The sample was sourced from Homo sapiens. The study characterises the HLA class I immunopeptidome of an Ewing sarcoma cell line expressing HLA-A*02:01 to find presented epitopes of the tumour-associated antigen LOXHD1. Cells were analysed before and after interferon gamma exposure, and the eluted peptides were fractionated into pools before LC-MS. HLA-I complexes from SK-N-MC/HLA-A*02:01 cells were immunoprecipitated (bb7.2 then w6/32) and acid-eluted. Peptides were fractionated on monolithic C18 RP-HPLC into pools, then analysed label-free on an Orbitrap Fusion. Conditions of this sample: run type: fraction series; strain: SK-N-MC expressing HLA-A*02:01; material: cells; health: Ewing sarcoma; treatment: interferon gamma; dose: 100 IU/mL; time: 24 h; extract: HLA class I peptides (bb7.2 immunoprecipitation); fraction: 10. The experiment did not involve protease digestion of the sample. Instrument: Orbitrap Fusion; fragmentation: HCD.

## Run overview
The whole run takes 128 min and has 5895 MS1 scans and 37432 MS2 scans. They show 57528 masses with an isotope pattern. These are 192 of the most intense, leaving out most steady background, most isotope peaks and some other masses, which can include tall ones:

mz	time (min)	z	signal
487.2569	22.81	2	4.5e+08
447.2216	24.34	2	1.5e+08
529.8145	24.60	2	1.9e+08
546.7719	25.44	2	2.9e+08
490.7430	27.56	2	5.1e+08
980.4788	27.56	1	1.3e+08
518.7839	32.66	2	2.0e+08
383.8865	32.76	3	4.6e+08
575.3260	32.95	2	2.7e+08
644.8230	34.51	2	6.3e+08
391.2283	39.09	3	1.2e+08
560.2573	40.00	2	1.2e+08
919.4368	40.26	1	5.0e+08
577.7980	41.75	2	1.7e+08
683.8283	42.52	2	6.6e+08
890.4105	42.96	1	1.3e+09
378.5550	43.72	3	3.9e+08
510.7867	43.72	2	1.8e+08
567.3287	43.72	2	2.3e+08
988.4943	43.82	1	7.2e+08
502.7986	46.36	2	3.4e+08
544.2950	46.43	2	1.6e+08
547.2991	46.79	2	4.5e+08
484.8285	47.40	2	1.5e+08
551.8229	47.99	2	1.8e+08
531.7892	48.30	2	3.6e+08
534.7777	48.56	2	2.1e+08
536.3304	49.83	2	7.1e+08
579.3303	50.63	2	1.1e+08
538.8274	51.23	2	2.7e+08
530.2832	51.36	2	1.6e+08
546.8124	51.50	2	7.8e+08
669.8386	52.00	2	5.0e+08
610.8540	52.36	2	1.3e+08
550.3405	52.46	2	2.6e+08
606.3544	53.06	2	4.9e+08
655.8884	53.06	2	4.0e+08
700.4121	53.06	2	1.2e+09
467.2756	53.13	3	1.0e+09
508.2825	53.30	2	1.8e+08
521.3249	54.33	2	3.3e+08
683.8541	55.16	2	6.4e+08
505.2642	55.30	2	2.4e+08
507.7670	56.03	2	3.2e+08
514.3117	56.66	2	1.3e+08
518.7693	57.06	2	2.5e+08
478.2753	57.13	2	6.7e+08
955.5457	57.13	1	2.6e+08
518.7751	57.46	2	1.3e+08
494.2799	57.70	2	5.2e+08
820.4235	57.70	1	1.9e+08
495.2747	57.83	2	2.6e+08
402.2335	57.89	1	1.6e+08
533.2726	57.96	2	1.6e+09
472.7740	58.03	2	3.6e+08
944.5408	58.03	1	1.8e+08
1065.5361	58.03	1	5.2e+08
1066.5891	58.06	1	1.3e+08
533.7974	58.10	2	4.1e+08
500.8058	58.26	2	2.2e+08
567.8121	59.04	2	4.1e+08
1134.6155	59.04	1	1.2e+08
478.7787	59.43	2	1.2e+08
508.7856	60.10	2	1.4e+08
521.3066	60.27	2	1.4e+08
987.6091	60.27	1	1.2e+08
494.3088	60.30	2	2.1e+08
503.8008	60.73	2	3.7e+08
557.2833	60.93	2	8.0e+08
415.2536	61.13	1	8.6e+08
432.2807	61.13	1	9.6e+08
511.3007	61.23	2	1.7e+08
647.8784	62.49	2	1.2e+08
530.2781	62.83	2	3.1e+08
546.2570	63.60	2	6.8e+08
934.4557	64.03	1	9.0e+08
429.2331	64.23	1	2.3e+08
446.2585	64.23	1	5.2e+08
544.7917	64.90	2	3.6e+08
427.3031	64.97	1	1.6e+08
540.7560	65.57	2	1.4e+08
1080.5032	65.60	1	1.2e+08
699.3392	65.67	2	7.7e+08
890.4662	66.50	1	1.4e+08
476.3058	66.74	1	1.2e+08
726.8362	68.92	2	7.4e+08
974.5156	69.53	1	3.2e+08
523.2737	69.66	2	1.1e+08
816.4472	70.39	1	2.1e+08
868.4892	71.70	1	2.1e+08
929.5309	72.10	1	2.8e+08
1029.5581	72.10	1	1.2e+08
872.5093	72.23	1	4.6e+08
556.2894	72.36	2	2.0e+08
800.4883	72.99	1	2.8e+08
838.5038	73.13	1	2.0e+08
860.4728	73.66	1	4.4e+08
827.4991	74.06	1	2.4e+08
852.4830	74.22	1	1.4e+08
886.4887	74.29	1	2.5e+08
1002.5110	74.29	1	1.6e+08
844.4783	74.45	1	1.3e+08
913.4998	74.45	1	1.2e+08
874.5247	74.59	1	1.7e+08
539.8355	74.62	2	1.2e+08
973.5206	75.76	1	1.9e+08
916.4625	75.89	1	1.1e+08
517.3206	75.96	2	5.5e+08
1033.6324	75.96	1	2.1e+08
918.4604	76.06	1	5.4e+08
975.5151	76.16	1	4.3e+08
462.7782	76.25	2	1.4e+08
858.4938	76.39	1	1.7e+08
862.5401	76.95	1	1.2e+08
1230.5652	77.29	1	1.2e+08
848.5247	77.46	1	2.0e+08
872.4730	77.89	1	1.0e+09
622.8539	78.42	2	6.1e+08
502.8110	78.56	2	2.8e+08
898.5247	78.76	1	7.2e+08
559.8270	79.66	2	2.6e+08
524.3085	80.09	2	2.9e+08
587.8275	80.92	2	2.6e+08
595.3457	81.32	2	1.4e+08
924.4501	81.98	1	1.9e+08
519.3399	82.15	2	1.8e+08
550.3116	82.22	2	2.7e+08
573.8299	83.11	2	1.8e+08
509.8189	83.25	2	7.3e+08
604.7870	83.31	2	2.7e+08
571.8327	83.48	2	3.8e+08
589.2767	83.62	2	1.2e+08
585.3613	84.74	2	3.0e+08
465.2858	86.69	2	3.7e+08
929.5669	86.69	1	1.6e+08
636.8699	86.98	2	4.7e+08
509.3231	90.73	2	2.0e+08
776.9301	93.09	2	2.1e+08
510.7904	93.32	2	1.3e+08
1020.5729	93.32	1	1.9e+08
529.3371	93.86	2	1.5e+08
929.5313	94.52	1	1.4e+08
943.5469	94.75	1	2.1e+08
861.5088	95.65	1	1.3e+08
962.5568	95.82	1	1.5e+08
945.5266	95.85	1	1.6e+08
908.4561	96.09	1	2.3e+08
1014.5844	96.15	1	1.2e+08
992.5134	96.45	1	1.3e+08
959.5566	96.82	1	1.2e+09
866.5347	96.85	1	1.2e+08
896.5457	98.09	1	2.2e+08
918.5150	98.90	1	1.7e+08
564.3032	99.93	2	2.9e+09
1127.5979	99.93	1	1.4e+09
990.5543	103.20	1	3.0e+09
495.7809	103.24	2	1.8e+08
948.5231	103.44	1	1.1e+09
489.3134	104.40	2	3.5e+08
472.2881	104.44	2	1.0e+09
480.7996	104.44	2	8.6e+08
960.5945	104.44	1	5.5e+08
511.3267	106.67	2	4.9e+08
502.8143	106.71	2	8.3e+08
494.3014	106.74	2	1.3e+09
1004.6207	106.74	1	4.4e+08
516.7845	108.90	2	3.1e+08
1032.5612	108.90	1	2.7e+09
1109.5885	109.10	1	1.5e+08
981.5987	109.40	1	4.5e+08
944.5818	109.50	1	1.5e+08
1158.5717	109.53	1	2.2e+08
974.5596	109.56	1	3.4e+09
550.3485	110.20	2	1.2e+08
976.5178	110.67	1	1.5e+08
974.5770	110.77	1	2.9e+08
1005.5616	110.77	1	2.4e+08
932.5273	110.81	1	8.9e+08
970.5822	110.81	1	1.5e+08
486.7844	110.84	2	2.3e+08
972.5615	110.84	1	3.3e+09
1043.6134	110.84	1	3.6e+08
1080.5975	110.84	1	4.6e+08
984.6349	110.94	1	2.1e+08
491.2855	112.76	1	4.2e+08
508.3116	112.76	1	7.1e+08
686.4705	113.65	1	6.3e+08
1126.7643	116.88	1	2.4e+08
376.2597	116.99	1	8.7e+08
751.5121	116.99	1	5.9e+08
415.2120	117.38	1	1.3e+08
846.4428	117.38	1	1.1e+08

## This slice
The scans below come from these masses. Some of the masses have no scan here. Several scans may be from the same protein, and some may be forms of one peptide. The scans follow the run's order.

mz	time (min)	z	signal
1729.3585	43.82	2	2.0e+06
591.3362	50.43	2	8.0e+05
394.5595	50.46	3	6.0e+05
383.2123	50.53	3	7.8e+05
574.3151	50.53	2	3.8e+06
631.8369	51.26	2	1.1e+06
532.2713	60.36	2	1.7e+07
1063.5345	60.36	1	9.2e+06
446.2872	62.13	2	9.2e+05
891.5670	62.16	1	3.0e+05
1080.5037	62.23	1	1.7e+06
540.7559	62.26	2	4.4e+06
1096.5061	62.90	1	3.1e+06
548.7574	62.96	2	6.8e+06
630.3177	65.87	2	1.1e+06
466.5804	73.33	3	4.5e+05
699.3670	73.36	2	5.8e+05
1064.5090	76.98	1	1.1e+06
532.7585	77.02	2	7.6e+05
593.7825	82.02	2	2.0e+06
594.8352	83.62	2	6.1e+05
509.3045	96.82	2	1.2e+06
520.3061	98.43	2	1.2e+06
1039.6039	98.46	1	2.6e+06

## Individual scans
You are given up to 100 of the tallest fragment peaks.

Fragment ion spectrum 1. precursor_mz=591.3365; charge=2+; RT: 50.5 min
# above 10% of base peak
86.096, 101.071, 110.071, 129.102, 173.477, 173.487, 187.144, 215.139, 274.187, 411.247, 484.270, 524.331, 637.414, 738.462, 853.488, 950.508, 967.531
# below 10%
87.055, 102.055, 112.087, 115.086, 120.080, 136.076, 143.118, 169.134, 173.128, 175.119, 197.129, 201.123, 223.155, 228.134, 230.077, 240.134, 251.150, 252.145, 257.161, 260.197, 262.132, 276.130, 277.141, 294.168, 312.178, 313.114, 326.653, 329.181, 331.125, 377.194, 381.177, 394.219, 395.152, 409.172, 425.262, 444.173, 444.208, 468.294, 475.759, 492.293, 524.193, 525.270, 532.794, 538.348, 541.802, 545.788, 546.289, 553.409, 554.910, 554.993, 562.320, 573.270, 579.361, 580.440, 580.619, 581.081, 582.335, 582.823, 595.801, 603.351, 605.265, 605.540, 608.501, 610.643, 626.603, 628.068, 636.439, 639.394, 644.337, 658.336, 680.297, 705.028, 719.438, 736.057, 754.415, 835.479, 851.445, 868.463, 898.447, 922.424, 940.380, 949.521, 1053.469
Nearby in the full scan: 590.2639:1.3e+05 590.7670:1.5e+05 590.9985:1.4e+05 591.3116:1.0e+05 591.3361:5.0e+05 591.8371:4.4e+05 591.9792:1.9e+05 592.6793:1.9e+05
Ion assignments: 274.187 (y2 +RV); 411.247 (y3 +H); 524.331 (y4 +L); 637.414 (y5 +L); 738.462 (y6 +T); 853.488 (y7 +D); 967.531 (y8 +N); 484.270 (y8++); 215.139 (b2 +TL); 329.181 (b3 +N); 444.208 (b4 +D); 658.336 (b6 +TL); 532.794 (b9++ +LHR); 257.161 (y2-NH3); 394.219 (y3-NH3); 835.479 (y7-H2O); 949.521 (y8-H2O); 950.508 (y8-NH3); 475.759 (y8-NH3++); 197.129 (b2-H2O); 187.144 (a2); 582.335 (parent-H2O++); 582.823 (parent-NH3++); 223.155 (internal LH-CO); 228.134 (internal LN); 230.077 (internal ND); 251.150 (internal LH); 294.168 (internal HR); 313.114 (internal NDT-H2O); 331.125 (internal NDT); 86.096 (immonium L/I); 87.055 (immonium N); 110.071 (immonium H); 112.087 (immonium R-NH3)
Top candidate: TLNDTLLHRV, 99%

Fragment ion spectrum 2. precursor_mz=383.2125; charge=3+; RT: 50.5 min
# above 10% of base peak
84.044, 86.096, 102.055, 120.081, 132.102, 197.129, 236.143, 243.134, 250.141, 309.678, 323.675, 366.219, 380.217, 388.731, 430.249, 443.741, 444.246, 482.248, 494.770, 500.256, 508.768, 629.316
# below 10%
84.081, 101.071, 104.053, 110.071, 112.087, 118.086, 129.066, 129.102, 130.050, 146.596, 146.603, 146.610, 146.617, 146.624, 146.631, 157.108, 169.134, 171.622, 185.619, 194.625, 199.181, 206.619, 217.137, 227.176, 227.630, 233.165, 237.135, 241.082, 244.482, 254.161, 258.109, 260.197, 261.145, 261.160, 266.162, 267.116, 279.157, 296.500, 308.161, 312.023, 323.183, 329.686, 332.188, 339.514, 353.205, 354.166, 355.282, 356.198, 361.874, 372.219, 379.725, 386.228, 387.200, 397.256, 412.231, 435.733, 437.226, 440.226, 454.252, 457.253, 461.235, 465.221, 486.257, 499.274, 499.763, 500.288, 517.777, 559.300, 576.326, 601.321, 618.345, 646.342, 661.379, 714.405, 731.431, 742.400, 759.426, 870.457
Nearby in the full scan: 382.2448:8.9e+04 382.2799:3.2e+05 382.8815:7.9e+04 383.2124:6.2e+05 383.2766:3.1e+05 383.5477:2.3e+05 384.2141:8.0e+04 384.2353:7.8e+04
Ion assignments: 132.102 (y1 +I); 261.145 (y2 +E); 157.108 (b2++ +RR); 185.619 (b3++ +G); 499.274 (b4 +E); 250.141 (b4++); 646.342 (b5 +F); 323.675 (b5++); 759.426 (b6 +I); 380.217 (b6++); 444.246 (b7++ +Q); 508.768 (b8++ +E); 243.134 (y2-H2O); 353.205 (b3-NH3); 482.248 (b4-NH3); 629.316 (b5-NH3); 742.400 (b6-NH3); 870.457 (b7-NH3); 435.733 (b7-NH3++); 499.763 (b8-H2O++); 500.256 (b8-NH3++); 618.345 (a5); 731.431 (a6); 233.165 (internal FI-CO); 258.109 (internal QE); 261.160 (internal FI); 84.044 (immonium E-H2O); 86.096 (immonium L/I); 101.071 (immonium Q); 102.055 (immonium E); 112.087 (immonium R-NH3); 120.081 (immonium F)
Top candidate: RRGEFIQEI, 99%

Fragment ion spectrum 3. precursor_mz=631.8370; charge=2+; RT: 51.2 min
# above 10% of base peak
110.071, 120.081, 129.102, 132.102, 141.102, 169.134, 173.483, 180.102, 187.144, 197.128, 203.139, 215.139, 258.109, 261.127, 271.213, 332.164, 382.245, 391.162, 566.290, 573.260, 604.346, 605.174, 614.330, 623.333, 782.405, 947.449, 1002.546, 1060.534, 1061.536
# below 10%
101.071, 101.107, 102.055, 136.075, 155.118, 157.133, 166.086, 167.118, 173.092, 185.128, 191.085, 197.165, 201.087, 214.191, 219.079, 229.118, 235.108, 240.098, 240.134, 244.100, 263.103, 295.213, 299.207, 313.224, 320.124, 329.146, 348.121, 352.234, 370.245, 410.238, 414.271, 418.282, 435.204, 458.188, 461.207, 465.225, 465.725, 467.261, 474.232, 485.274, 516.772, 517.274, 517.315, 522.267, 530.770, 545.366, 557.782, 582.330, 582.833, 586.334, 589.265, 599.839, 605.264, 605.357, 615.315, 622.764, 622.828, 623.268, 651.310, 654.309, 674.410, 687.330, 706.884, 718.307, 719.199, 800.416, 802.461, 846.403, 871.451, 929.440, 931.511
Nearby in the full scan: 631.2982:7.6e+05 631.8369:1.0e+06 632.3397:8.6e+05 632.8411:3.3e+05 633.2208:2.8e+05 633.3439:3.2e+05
Ion assignments: 132.102 (y1 +L); 203.139 (y2 +A); 545.366 (y5 +KTL); 674.410 (y6 +E); 802.461 (y7 +Q); 931.511 (y8 +E); 1002.546 (y9 +A); 261.127 (b2 +LM[+15.9949]); 332.164 (b3 +A); 461.207 (b4 +E); 589.265 (b5 +Q); 718.307 (b6 +E); 846.403 (b7 +K); 947.449 (b8 +T); 474.232 (b8++); 1060.534 (b9 +L); 530.770 (b9++); 566.290 (b10++ +A); 185.128 (y2-H2O); 197.128 (b2-CH4SO); 654.309 (b6-CH4SO); 782.405 (b7-CH4SO); 929.440 (b8-H2O); 465.225 (b8-H2O++); 557.782 (b10-NH3++); 599.839 (parent-CH4SO++); 622.828 (parent-H2O++); 329.146 (internal AEQ); 348.121 (internal M[+15.9949]AE); 414.271 (internal KTLA); 458.188 (internal AEQE); 101.071 (immonium Q); 101.107 (immonium K); 102.055 (immonium E); 465.725 (b8-H2O++ iso1)
Top candidate: LM[+15.9949]AEQEKTLAL, 99%

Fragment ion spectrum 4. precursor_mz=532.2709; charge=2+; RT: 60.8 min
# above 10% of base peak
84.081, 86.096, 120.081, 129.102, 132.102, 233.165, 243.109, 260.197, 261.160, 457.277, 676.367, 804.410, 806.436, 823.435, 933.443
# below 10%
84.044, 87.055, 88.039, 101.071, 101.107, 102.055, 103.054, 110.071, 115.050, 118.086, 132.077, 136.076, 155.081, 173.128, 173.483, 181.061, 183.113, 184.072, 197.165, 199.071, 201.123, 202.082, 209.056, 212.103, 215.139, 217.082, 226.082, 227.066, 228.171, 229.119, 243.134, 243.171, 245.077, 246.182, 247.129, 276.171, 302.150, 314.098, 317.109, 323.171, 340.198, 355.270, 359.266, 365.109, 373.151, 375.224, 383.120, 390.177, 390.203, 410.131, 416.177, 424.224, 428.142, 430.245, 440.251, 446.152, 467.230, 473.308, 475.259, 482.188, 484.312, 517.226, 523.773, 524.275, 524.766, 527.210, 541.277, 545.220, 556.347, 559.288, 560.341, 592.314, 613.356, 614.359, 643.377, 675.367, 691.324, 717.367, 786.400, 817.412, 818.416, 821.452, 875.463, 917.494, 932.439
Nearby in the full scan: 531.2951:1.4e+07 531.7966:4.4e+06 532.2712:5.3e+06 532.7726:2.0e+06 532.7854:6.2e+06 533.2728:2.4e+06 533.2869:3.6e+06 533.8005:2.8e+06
Ion assignments: 132.102 (y1 +L); 247.129 (y2 +D); 355.270 (b3 +KLI); 484.312 (b4 +E); 613.356 (b5 +E); 817.412 (b7 +CT); 932.439 (b8 +D); 229.119 (y2-H2O); 101.107 (a1); 84.044 (immonium E-H2O); 84.081 (immonium K-NH3); 86.096 (immonium L/I); 88.039 (immonium D); 102.055 (immonium E)
Top candidate: KLIEECTDL, 90%
Probably co-isolated: FLEDSNVKL (2+, m/z 532.79): 260.197 (y2); 261.160 (b2); 359.266 (y3); 390.203 (b3); 473.308 (y4); 560.341 (y5); 675.367 (y6); 804.410 (y7); 917.494 (y8)

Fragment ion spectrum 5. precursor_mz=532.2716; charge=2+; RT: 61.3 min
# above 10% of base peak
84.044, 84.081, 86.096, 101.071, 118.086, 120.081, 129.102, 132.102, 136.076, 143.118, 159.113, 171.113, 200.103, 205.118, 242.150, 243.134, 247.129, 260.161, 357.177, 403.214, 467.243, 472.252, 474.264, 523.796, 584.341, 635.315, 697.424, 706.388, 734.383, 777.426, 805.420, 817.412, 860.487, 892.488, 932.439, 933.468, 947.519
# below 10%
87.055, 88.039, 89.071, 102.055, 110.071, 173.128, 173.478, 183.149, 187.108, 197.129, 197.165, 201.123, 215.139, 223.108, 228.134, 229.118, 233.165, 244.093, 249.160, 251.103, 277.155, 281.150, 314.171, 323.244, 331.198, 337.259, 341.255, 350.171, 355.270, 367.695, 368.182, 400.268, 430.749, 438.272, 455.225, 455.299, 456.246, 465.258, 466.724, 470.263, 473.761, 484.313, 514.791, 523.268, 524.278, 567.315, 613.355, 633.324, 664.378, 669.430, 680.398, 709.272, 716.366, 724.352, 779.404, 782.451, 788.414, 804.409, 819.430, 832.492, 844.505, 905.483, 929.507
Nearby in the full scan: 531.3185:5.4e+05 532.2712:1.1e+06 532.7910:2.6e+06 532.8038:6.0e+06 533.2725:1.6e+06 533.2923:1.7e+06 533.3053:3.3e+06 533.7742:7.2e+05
Same precursor as scan 4. Shared peaks include scan 4's b3, b4, b5, b7, b8, y1 and y2.
Ion assignments: 132.102 (y1 +L); 247.129 (y2 +D); 709.272 (y6); 355.270 (b3 +KLI); 484.313 (b4 +E); 613.355 (b5 +E); 716.366 (b6 +C); 817.412 (b7 +T); 932.439 (b8 +D); 466.724 (b8++); 229.118 (y2-H2O); 337.259 (b3-H2O); 350.171 (b6-NH3++); 523.268 (parent-H2O++); 84.044 (immonium E-H2O); 84.081 (immonium K-NH3); 86.096 (immonium L/I); 88.039 (immonium D); 102.055 (immonium E)
Top candidate: KLIEECTDL, 99%
Probably co-isolated: KVLNELYSV (2+, m/z 532.80): 118.086 (y1); 205.118 (y2); 341.255 (b3); 368.182 (y3); 455.299 (b4); 584.341 (b5); 697.424 (b6); 724.352 (y6); 860.487 (b7); 947.519 (b8)

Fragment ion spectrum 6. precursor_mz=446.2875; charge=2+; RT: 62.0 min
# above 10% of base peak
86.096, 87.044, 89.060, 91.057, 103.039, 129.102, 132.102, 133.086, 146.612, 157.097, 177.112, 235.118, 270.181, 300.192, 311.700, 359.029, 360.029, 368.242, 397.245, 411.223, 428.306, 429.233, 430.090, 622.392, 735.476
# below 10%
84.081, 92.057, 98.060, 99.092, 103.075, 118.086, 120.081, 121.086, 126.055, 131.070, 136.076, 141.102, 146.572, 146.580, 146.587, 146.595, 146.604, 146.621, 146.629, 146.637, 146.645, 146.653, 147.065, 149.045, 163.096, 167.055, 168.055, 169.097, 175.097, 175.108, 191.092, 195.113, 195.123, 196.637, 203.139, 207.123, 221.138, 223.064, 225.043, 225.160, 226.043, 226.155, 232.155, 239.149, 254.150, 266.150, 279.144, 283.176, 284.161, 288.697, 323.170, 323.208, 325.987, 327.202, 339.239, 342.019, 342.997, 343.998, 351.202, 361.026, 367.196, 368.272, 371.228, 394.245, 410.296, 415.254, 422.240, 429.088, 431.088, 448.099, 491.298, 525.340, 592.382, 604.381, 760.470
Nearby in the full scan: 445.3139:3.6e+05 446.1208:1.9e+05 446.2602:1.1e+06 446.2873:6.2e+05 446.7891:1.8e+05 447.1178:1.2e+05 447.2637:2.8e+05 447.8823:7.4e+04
Ion assignments: 132.102 (y1 +I); 203.139 (y2 +A); 300.192 (y3 +P); 397.245 (y4 +P); 525.340 (y5 +K); 622.392 (y6 +P); 311.700 (y6++); 735.476 (y7 +L); 368.242 (y7++); 157.097 (b2 +GV); 270.181 (b3 +L); 592.382 (b6 +PKP); 760.470 (b8 +PA); 129.102 (a2); 141.102 (internal PA-CO); 169.097 (internal PA); 195.113 (internal PP); 226.155 (internal PK); 266.150 (internal PPA); 323.208 (internal PKP); 339.239 (internal LPK); 394.245 (internal KPPA); 491.298 (internal PKPPA); 84.081 (immonium K-NH3); 86.096 (immonium L/I)
Top candidate: GVLPKPPAI, 99%

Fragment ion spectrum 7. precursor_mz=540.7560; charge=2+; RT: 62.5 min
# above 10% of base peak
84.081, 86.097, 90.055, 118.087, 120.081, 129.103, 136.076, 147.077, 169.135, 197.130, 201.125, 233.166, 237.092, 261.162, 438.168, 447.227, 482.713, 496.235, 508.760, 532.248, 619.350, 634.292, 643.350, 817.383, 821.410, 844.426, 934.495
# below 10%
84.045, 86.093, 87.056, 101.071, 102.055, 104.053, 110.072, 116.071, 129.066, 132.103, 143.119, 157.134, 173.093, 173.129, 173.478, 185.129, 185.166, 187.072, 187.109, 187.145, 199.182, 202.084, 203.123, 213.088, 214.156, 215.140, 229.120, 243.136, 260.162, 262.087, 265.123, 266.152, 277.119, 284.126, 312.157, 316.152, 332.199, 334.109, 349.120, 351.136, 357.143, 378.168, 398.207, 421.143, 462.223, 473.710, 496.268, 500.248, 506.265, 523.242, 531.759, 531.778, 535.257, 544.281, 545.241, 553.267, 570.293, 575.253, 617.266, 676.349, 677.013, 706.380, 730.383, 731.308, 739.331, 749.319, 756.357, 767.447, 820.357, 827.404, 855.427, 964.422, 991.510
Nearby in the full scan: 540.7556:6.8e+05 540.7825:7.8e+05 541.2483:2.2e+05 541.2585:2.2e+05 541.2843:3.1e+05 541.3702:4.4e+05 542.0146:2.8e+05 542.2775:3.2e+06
Ion assignments: 90.055 (y1 +A); 237.092 (y2 +M[+15.9949]); 351.136 (y3 +N); 438.168 (y4 +S); 634.292 (y6 +PV); 749.319 (y7 +D); 820.357 (y8 +A); 261.162 (b2 +FL); 332.199 (b3 +A); 447.227 (b4 +D); 544.281 (b5 +P); 643.350 (b6 +V); 730.383 (b7 +S); 844.426 (b8 +N); 173.093 (y2-CH4SO); 334.109 (y3-NH3); 421.143 (y4-NH3); 570.293 (y6-CH4SO); 617.266 (y6-NH3); 731.308 (y7-H2O); 756.357 (y8-CH4SO); 827.404 (b8-NH3); 233.166 (a2); 508.760 (parent-CH4SO++); 531.759 (parent-H2O++); 532.248 (parent-NH3++); 157.134 (internal LA-CO); 169.135 (internal PV-CO); 185.129 (internal LA); 187.072 (internal AD); 187.109 (internal VS); 197.130 (internal PV); 202.084 (internal SN); 213.088 (internal DP); 262.087 (internal NM[+15.9949]); 284.126 (internal ADP); 312.157 (internal DPV); 349.120 (internal SNM[+15.9949]); 398.207 (internal PVSN); 545.241 (internal PVSNM[+15.9949]); 86.097 (immonium L/I); 87.056 (immonium N); 104.053 (immonium M); 120.081 (immonium F)
Top candidate: FLADPVSNM[+15.9949]A, 99%
Probably co-isolated: KTFEISDIGA (2+, m/z 540.78): 147.077 (y2); 260.162 (y3); 462.223 (y5); 506.265 (b4); 619.350 (b5); 706.380 (b6); 821.410 (b7); 934.495 (b8); 991.510 (b9)

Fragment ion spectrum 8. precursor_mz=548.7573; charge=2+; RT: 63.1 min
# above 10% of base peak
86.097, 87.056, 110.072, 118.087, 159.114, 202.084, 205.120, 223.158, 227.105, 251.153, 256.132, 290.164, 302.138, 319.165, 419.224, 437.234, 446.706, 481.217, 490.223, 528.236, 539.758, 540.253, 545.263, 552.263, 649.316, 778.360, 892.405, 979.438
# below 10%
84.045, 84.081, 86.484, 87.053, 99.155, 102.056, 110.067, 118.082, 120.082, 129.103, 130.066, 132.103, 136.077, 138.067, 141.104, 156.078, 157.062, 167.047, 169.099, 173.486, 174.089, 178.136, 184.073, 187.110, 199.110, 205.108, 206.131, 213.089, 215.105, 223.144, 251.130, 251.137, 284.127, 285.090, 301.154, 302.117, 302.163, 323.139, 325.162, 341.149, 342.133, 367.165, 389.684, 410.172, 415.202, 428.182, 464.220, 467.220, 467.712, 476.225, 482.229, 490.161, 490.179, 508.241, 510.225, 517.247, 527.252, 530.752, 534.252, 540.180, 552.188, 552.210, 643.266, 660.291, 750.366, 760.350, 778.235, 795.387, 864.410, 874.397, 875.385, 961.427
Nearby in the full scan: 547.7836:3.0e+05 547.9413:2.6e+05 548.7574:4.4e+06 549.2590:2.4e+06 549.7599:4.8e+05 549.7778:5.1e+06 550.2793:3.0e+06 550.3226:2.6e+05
Ion assignments: 118.087 (y1 +V); 205.120 (y2 +S); 319.165 (y3 +N); 545.263 (y5 +PE); 660.291 (y6 +D); 251.153 (b2 +HL); 437.234 (b3 +W); 552.263 (b4 +D); 649.316 (b5 +P); 325.162 (b5++); 778.360 (b6 +E); 389.684 (b6++); 892.405 (b7 +N); 446.706 (b7++); 979.438 (b8 +S); 490.223 (b8++); 187.110 (y2-H2O); 301.154 (y3-H2O); 302.138 (y3-NH3); 527.252 (y5-H2O); 528.236 (y5-NH3); 643.266 (y6-NH3); 419.224 (b3-H2O); 534.252 (b4-H2O); 760.350 (b6-H2O); 874.397 (b7-H2O); 875.385 (b7-NH3); 961.427 (b8-H2O); 481.217 (b8-H2O++); 223.158 (a2); 750.366 (a6); 864.410 (a7); 539.758 (parent-H2O++); 540.253 (parent-NH3++); 174.089 (internal NS-CO); 184.073 (internal NS-H2O); 199.110 (internal PE-CO); 202.084 (internal NS); 213.089 (internal DP); 227.105 (internal PE); 302.117 (internal WD); 323.139 (internal PEN-H2O); 341.149 (internal PEN); 342.133 (internal DPE); 415.202 (internal LWD); 428.182 (internal PENS); 84.045 (immonium E-H2O); 86.097 (immonium L/I); 87.056 (immonium N); 102.056 (immonium E); 110.072 (immonium H)
Top candidate: HLWDPENSV, 99%

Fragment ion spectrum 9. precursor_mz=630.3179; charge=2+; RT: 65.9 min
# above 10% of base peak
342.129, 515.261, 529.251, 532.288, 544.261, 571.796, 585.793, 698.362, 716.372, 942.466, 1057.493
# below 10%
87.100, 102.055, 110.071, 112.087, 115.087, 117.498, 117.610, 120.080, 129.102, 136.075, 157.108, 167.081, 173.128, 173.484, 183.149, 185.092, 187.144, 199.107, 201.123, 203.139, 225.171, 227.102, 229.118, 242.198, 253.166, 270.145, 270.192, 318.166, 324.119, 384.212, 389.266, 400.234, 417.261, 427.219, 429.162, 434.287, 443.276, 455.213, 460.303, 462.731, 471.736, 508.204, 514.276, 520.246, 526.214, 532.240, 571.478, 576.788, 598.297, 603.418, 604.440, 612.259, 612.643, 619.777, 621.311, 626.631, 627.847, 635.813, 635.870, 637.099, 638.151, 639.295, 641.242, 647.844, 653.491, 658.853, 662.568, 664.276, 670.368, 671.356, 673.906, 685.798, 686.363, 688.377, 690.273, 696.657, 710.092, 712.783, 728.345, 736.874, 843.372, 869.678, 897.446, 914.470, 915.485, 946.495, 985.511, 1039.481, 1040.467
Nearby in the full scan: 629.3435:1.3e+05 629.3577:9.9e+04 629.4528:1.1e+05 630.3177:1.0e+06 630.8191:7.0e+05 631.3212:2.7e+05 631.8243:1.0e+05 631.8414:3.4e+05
Ion assignments: 203.139 (y2 +IA); 318.166 (y3 +D); 544.261 (y5 +PE); 728.345 (y7 +PS); 843.372 (y8 +D); 270.192 (b2 +RI); 417.261 (b3 +F); 532.288 (b4 +D); 716.372 (b6 +PS); 942.466 (b8 +PE); 471.736 (b8++); 1057.493 (b9 +D); 529.251 (b9++); 585.793 (b10++ +I); 253.166 (b2-NH3); 400.234 (b3-NH3); 514.276 (b4-H2O); 515.261 (b4-NH3); 698.362 (b6-H2O); 462.731 (b8-H2O++); 1039.481 (b9-H2O); 1040.467 (b9-NH3); 520.246 (b9-H2O++); 576.788 (b10-H2O++); 242.198 (a2); 389.266 (a3); 688.377 (a6); 914.470 (a8); 621.311 (parent-H2O++); 167.081 (internal PS-H2O); 185.092 (internal PS); 199.107 (internal PE-CO); 201.123 (internal DI-CO); 227.102 (internal PE); 229.118 (internal DI); 324.119 (internal PED-H2O); 342.129 (internal PED); 429.162 (internal SPED); 455.213 (internal PEDI); 526.214 (internal PSPED); 639.295 (internal PSPEDI); 102.055 (immonium E); 112.087 (immonium R-NH3); 120.080 (immonium F)
Top candidate: RIFDPSPEDIA, 99%

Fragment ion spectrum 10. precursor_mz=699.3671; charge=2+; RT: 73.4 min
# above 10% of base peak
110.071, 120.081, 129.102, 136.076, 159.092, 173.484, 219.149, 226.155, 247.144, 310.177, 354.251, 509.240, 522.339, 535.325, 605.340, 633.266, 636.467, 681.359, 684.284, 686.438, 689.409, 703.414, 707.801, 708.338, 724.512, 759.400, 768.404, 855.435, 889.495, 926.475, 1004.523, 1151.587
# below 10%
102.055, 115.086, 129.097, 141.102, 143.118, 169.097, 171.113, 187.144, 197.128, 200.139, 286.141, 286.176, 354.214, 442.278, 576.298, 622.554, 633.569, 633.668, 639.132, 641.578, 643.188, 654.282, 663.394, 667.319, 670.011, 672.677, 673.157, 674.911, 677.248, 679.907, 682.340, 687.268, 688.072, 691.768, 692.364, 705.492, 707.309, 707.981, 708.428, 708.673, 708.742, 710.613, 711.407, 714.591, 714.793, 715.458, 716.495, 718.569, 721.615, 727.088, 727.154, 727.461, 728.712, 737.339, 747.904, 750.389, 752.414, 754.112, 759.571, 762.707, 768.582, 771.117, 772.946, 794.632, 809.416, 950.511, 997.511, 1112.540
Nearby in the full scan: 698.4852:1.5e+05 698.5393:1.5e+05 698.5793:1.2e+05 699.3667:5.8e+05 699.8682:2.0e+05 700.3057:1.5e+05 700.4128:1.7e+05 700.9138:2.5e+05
Ion assignments: 310.177 (y2 +KY); 535.325 (y4 +PK); 703.414 (y6 +PA); 889.495 (y7 +W); 1004.523 (y8 +D); 1151.587 (y9 +F); 576.298 (y9++); 247.144 (b2 +FV); 509.240 (b4 +FD); 219.149 (a2); 354.251 (internal PKK); 522.339 (internal PAPKK); 120.081 (immonium F); 136.076 (immonium Y); 159.092 (immonium W)
Top candidate: FVFDWPAPKKY, 99%

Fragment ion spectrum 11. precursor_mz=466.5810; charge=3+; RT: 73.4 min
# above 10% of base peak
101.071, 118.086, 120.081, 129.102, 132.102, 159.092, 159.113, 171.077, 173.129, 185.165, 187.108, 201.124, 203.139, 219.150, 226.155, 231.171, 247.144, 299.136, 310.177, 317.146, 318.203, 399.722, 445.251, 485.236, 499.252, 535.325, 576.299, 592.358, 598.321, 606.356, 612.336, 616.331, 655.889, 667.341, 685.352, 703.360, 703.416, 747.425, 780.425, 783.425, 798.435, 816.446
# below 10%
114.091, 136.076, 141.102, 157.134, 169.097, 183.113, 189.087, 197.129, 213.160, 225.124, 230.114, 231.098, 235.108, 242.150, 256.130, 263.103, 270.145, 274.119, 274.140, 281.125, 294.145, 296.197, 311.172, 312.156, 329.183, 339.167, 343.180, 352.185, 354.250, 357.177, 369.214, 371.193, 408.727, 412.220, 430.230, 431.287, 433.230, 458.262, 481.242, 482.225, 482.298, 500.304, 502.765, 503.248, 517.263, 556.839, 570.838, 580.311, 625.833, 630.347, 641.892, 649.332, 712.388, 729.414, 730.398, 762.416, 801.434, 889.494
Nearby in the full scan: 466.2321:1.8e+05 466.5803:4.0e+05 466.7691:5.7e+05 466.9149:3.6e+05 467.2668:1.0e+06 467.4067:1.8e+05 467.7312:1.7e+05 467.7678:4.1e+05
Same neutral mass as scan 10, at another charge and at about the same time. The peaks in common include that scan's b2, y2, y4, y6, y7 and y9++.
Ion assignments: 310.177 (y2 +KY); 535.325 (y4 +PK); 606.356 (y5 +A); 703.416 (y6 +P); 889.494 (y7 +W); 445.251 (y7++); 502.765 (y8++ +D); 576.299 (y9++ +F); 625.833 (y10++ +V); 247.144 (b2 +FV); 219.150 (a2); 354.250 (internal PKK); 120.081 (immonium F); 136.076 (immonium Y); 159.092 (immonium W)
Top candidate: FVFDWPAPKKY, 99%

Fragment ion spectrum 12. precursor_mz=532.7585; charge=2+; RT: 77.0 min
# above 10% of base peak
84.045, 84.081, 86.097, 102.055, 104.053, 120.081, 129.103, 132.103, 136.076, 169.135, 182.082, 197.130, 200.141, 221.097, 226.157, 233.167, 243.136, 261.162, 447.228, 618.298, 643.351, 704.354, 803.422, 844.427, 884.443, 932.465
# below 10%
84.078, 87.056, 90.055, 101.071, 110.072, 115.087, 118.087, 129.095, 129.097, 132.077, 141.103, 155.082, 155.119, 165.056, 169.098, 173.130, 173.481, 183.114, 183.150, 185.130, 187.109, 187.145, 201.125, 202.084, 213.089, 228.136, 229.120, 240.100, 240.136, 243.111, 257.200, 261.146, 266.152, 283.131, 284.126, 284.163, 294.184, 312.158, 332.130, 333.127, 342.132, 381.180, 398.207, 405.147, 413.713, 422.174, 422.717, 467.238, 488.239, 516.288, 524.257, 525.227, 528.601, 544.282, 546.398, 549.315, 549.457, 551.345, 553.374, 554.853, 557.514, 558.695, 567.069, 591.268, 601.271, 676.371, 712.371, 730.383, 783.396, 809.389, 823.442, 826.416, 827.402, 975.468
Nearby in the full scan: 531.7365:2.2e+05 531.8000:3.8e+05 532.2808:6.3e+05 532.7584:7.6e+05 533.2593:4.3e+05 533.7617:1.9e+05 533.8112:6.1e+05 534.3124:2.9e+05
Against scan 7, the neutral mass is about 15.99 Da lighter. Recurring here: that scan's b2, b4, b5, b6, b7, b8 and y1. Moved by the same mass: scan 7's y2 to 221.097, y4 to 422.174, y6 to 618.298.
Ion assignments: 90.055 (y1 +A); 221.097 (y2 +M); 422.174 (y4 +SN); 618.298 (y6 +PV); 261.162 (b2 +FL); 447.228 (b4 +AD); 544.282 (b5 +P); 643.351 (b6 +V); 730.383 (b7 +S); 844.427 (b8 +N); 975.468 (b9 +M); 405.147 (y4-NH3); 601.271 (y6-NH3); 712.371 (b7-H2O); 826.416 (b8-H2O); 827.402 (b8-NH3); 233.167 (a2); 516.288 (a5); 266.152 (internal PVS-H2O); 284.126 (internal ADP); 284.163 (internal PVS); 312.158 (internal DPV); 333.127 (internal SNM); 398.207 (internal PVSN); 86.097 (immonium L/I); 87.056 (immonium N); 104.053 (immonium M); 120.081 (immonium F)
Top candidate: FLADPVSNMA, 99%

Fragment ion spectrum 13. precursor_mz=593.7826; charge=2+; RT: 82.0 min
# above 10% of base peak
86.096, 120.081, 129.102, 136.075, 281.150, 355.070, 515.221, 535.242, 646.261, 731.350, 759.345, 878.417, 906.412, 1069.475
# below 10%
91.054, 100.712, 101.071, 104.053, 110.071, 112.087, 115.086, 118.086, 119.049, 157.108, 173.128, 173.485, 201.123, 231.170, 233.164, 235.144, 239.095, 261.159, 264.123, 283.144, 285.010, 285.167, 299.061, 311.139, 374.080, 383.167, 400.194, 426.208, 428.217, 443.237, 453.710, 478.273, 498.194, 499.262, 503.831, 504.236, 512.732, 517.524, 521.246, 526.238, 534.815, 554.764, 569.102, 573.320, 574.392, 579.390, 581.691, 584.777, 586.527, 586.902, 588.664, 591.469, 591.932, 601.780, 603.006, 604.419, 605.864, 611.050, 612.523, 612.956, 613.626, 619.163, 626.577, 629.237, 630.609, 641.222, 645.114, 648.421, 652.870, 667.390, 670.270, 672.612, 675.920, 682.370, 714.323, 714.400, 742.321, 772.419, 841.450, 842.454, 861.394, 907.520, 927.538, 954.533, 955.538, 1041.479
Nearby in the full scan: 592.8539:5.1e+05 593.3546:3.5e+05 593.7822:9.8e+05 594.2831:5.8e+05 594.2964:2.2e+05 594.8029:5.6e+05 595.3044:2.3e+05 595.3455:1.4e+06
Ion assignments: 118.086 (y1 +V); 281.150 (y2 +Y); 428.217 (y3 +F); 285.167 (b2 +RQ); 400.194 (b3 +D); 515.221 (b4 +D); 646.261 (b5 +M); 759.345 (b6 +L); 906.412 (b7 +F); 453.710 (b7++); 1069.475 (b8 +Y); 535.242 (b8++); 383.167 (b3-NH3); 498.194 (b4-NH3); 629.237 (b5-NH3); 742.321 (b6-NH3); 526.238 (b8-H2O++); 731.350 (a6); 878.417 (a7); 1041.479 (a8); 584.777 (parent-H2O++); 233.164 (internal LF-CO); 261.159 (internal LF); 283.144 (internal FY-CO); 311.139 (internal FY); 86.096 (immonium L/I); 101.071 (immonium Q); 104.053 (immonium M); 112.087 (immonium R-NH3); 120.081 (immonium F); 136.075 (immonium Y)
Top candidate: RQDDMLFYV, 99%

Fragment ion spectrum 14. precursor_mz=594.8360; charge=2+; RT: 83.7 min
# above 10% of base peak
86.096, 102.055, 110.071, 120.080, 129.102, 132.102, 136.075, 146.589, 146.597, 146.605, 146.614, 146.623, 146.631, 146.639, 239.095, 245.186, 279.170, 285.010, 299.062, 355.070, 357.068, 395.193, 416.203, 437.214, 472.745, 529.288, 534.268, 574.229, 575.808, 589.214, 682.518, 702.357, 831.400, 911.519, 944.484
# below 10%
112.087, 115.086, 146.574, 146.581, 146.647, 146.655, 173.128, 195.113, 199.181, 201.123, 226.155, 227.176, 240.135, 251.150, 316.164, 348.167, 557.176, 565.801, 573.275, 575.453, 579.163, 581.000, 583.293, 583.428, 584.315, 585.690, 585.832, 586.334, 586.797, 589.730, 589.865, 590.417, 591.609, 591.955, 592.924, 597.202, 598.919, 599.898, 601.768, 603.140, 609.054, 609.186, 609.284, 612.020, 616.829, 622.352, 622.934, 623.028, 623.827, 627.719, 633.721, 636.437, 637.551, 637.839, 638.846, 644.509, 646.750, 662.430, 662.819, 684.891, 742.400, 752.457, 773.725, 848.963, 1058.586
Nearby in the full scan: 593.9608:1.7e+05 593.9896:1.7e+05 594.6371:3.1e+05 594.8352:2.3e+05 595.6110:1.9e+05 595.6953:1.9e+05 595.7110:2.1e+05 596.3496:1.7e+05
Ion assignments: 132.102 (y1 +L); 245.186 (y2 +L); 752.457 (y7); 251.150 (b2 +HL); 437.214 (b4 +DA); 534.268 (b5 +P); 316.164 (b6++ +P); 702.357 (b7 +A); 831.400 (b8 +E); 416.203 (b8++); 944.484 (b9 +L); 472.745 (b9++); 529.288 (b10++ +L); 227.176 (y2-H2O); 348.167 (b3-H2O); 585.832 (parent-H2O++); 395.193 (internal PPAE); 86.096 (immonium L/I); 102.055 (immonium E); 110.071 (immonium H); 586.334 (parent-H2O++ iso1)
Top candidate: HLDAPPAELLL, 99%

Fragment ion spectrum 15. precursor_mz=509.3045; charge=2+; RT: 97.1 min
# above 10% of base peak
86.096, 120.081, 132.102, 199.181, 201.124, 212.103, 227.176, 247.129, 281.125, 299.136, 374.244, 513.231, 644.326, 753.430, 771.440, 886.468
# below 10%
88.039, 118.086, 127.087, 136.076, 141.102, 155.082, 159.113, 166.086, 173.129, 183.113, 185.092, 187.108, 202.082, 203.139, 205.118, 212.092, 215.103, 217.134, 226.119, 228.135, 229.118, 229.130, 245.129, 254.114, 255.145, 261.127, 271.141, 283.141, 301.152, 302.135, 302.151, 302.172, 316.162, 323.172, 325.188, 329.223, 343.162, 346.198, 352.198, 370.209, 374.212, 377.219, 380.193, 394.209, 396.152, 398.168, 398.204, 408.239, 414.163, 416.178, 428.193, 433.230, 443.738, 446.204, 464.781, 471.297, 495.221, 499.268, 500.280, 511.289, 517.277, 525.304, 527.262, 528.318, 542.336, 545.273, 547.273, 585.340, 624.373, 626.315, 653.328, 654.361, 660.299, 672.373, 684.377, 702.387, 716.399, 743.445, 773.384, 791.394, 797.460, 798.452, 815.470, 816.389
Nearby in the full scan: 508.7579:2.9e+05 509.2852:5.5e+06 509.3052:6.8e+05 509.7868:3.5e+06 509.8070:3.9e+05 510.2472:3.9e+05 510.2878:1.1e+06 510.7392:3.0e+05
Ion assignments: -
Top candidate: none found
Seems to contain ions of: ILFPGGSVDL (2+, m/z 509.28): 132.102 (y1); 227.176 (b2); 247.129 (y2); 346.198 (y3); 374.244 (b3); 433.230 (y4); 471.297 (b4); 528.318 (b5); 547.273 (y6); 585.340 (b6); 644.326 (y7); 672.373 (b7); 771.440 (b8); 791.394 (y8); 886.468 (b9)

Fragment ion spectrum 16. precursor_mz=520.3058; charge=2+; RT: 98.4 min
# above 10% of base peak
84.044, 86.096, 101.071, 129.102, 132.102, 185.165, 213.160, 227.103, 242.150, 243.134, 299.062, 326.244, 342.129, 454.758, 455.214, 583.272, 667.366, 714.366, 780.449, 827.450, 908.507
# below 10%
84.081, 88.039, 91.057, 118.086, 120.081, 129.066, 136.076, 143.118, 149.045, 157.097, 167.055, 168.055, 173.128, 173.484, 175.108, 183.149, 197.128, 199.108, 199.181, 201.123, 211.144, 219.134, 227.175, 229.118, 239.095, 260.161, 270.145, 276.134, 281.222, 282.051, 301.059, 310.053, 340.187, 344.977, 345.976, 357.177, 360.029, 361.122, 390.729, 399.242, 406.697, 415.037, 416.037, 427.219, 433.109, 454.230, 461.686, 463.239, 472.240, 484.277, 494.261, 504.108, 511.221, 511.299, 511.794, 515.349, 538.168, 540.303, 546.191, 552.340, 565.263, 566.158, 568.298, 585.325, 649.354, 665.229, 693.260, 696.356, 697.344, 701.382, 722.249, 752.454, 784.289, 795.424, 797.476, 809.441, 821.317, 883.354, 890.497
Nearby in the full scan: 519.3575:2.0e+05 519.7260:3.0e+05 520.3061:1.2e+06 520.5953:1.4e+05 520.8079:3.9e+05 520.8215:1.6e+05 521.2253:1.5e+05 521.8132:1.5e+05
Ion assignments: 132.102 (y1 +L); 260.161 (y2 +Q); 714.366 (y6); 827.450 (y7 +L); 213.160 (b2 +IV); 326.244 (b3 +L); 552.340 (b5 +PE); 667.366 (b6 +D); 780.449 (b7 +L); 908.507 (b8 +Q); 242.150 (y2-H2O); 243.134 (y2-NH3); 696.356 (y6-H2O); 697.344 (y6-NH3); 809.441 (y7-H2O); 649.354 (b6-H2O); 890.497 (b8-H2O); 185.165 (a2); 752.454 (a7); 511.299 (parent-H2O++); 511.794 (parent-NH3++); 183.149 (internal LP-CO); 199.108 (internal PE-CO); 201.123 (internal DL-CO); 211.144 (internal LP); 227.103 (internal PE); 229.118 (internal DL); 340.187 (internal LPE); 342.129 (internal PED); 357.177 (internal DLQ); 455.214 (internal LPED); 583.272 (internal PEDLQ); 84.044 (immonium E-H2O); 86.096 (immonium L/I); 88.039 (immonium D); 101.071 (immonium Q)
Top candidate: IVLPEDLQL, 99%

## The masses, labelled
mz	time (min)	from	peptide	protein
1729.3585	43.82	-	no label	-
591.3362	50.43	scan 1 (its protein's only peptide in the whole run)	TLNDTLLHRV	CAPN1 (rests on one peptide)
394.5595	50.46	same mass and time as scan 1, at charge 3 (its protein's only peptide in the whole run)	TLNDTLLHRV	CAPN1 (rests on one peptide)
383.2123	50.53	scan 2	RRGEFIQEI	OAS1
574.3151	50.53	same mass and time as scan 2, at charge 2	RRGEFIQEI	OAS1
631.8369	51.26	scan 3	LM[+15.9949]AEQEKTLAL	GBP2
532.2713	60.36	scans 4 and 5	KLIEECTDL	OAS1
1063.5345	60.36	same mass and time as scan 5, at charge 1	KLIEECTDL	OAS1
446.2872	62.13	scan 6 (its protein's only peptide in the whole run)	GVLPKPPAI	CAPN15 (rests on one peptide)
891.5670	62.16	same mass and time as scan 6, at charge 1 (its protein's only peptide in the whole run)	GVLPKPPAI	CAPN15 (rests on one peptide)
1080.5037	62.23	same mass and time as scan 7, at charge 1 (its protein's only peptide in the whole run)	FLADPVSNM[+15.9949]A	YIF1B (rests on one peptide)
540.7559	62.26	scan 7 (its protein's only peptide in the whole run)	FLADPVSNM[+15.9949]A	YIF1B (rests on one peptide)
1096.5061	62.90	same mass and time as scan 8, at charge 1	HLWDPENSV	FANCL
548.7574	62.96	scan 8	HLWDPENSV	FANCL
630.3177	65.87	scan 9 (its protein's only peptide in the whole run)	RIFDPSPEDIA	GTPBP8 (rests on one peptide)
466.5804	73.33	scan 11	FVFDWPAPKKY	GBP2
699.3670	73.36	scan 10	FVFDWPAPKKY	GBP2
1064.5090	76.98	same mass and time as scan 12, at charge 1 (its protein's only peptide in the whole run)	FLADPVSNMA	YIF1B (rests on one peptide)
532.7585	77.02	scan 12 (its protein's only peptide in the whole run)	FLADPVSNMA	YIF1B (rests on one peptide)
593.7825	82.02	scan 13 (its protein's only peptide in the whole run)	RQDDMLFYV	KIAA0930 (rests on one peptide)
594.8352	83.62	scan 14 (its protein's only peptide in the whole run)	HLDAPPAELLL	SLU7 (rests on one peptide)
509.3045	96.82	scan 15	no label	-
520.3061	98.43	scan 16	IVLPEDLQL	FANCL
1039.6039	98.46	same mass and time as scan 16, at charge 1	IVLPEDLQL	FANCL

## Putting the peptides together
- Scans 2, 4 and 5: 2 peptides of 2'-5'-oligoadenylate synthase 1 (OAS1, P00973). These scans cover residues 94-102 and 172-180 of its 400 residues.
- Scans 3, 10 and 11: 2 peptides of Guanylate-binding protein 2 (GBP2, P32456). These scans cover residues 234-244 and 540-550 of its 591 residues.
- Scans 8 and 16: 2 peptides of E3 ubiquitin-protein ligase FANCL (FANCL, Q9NW38). These scans cover residues 40-48 and 272-280 of its 375 residues.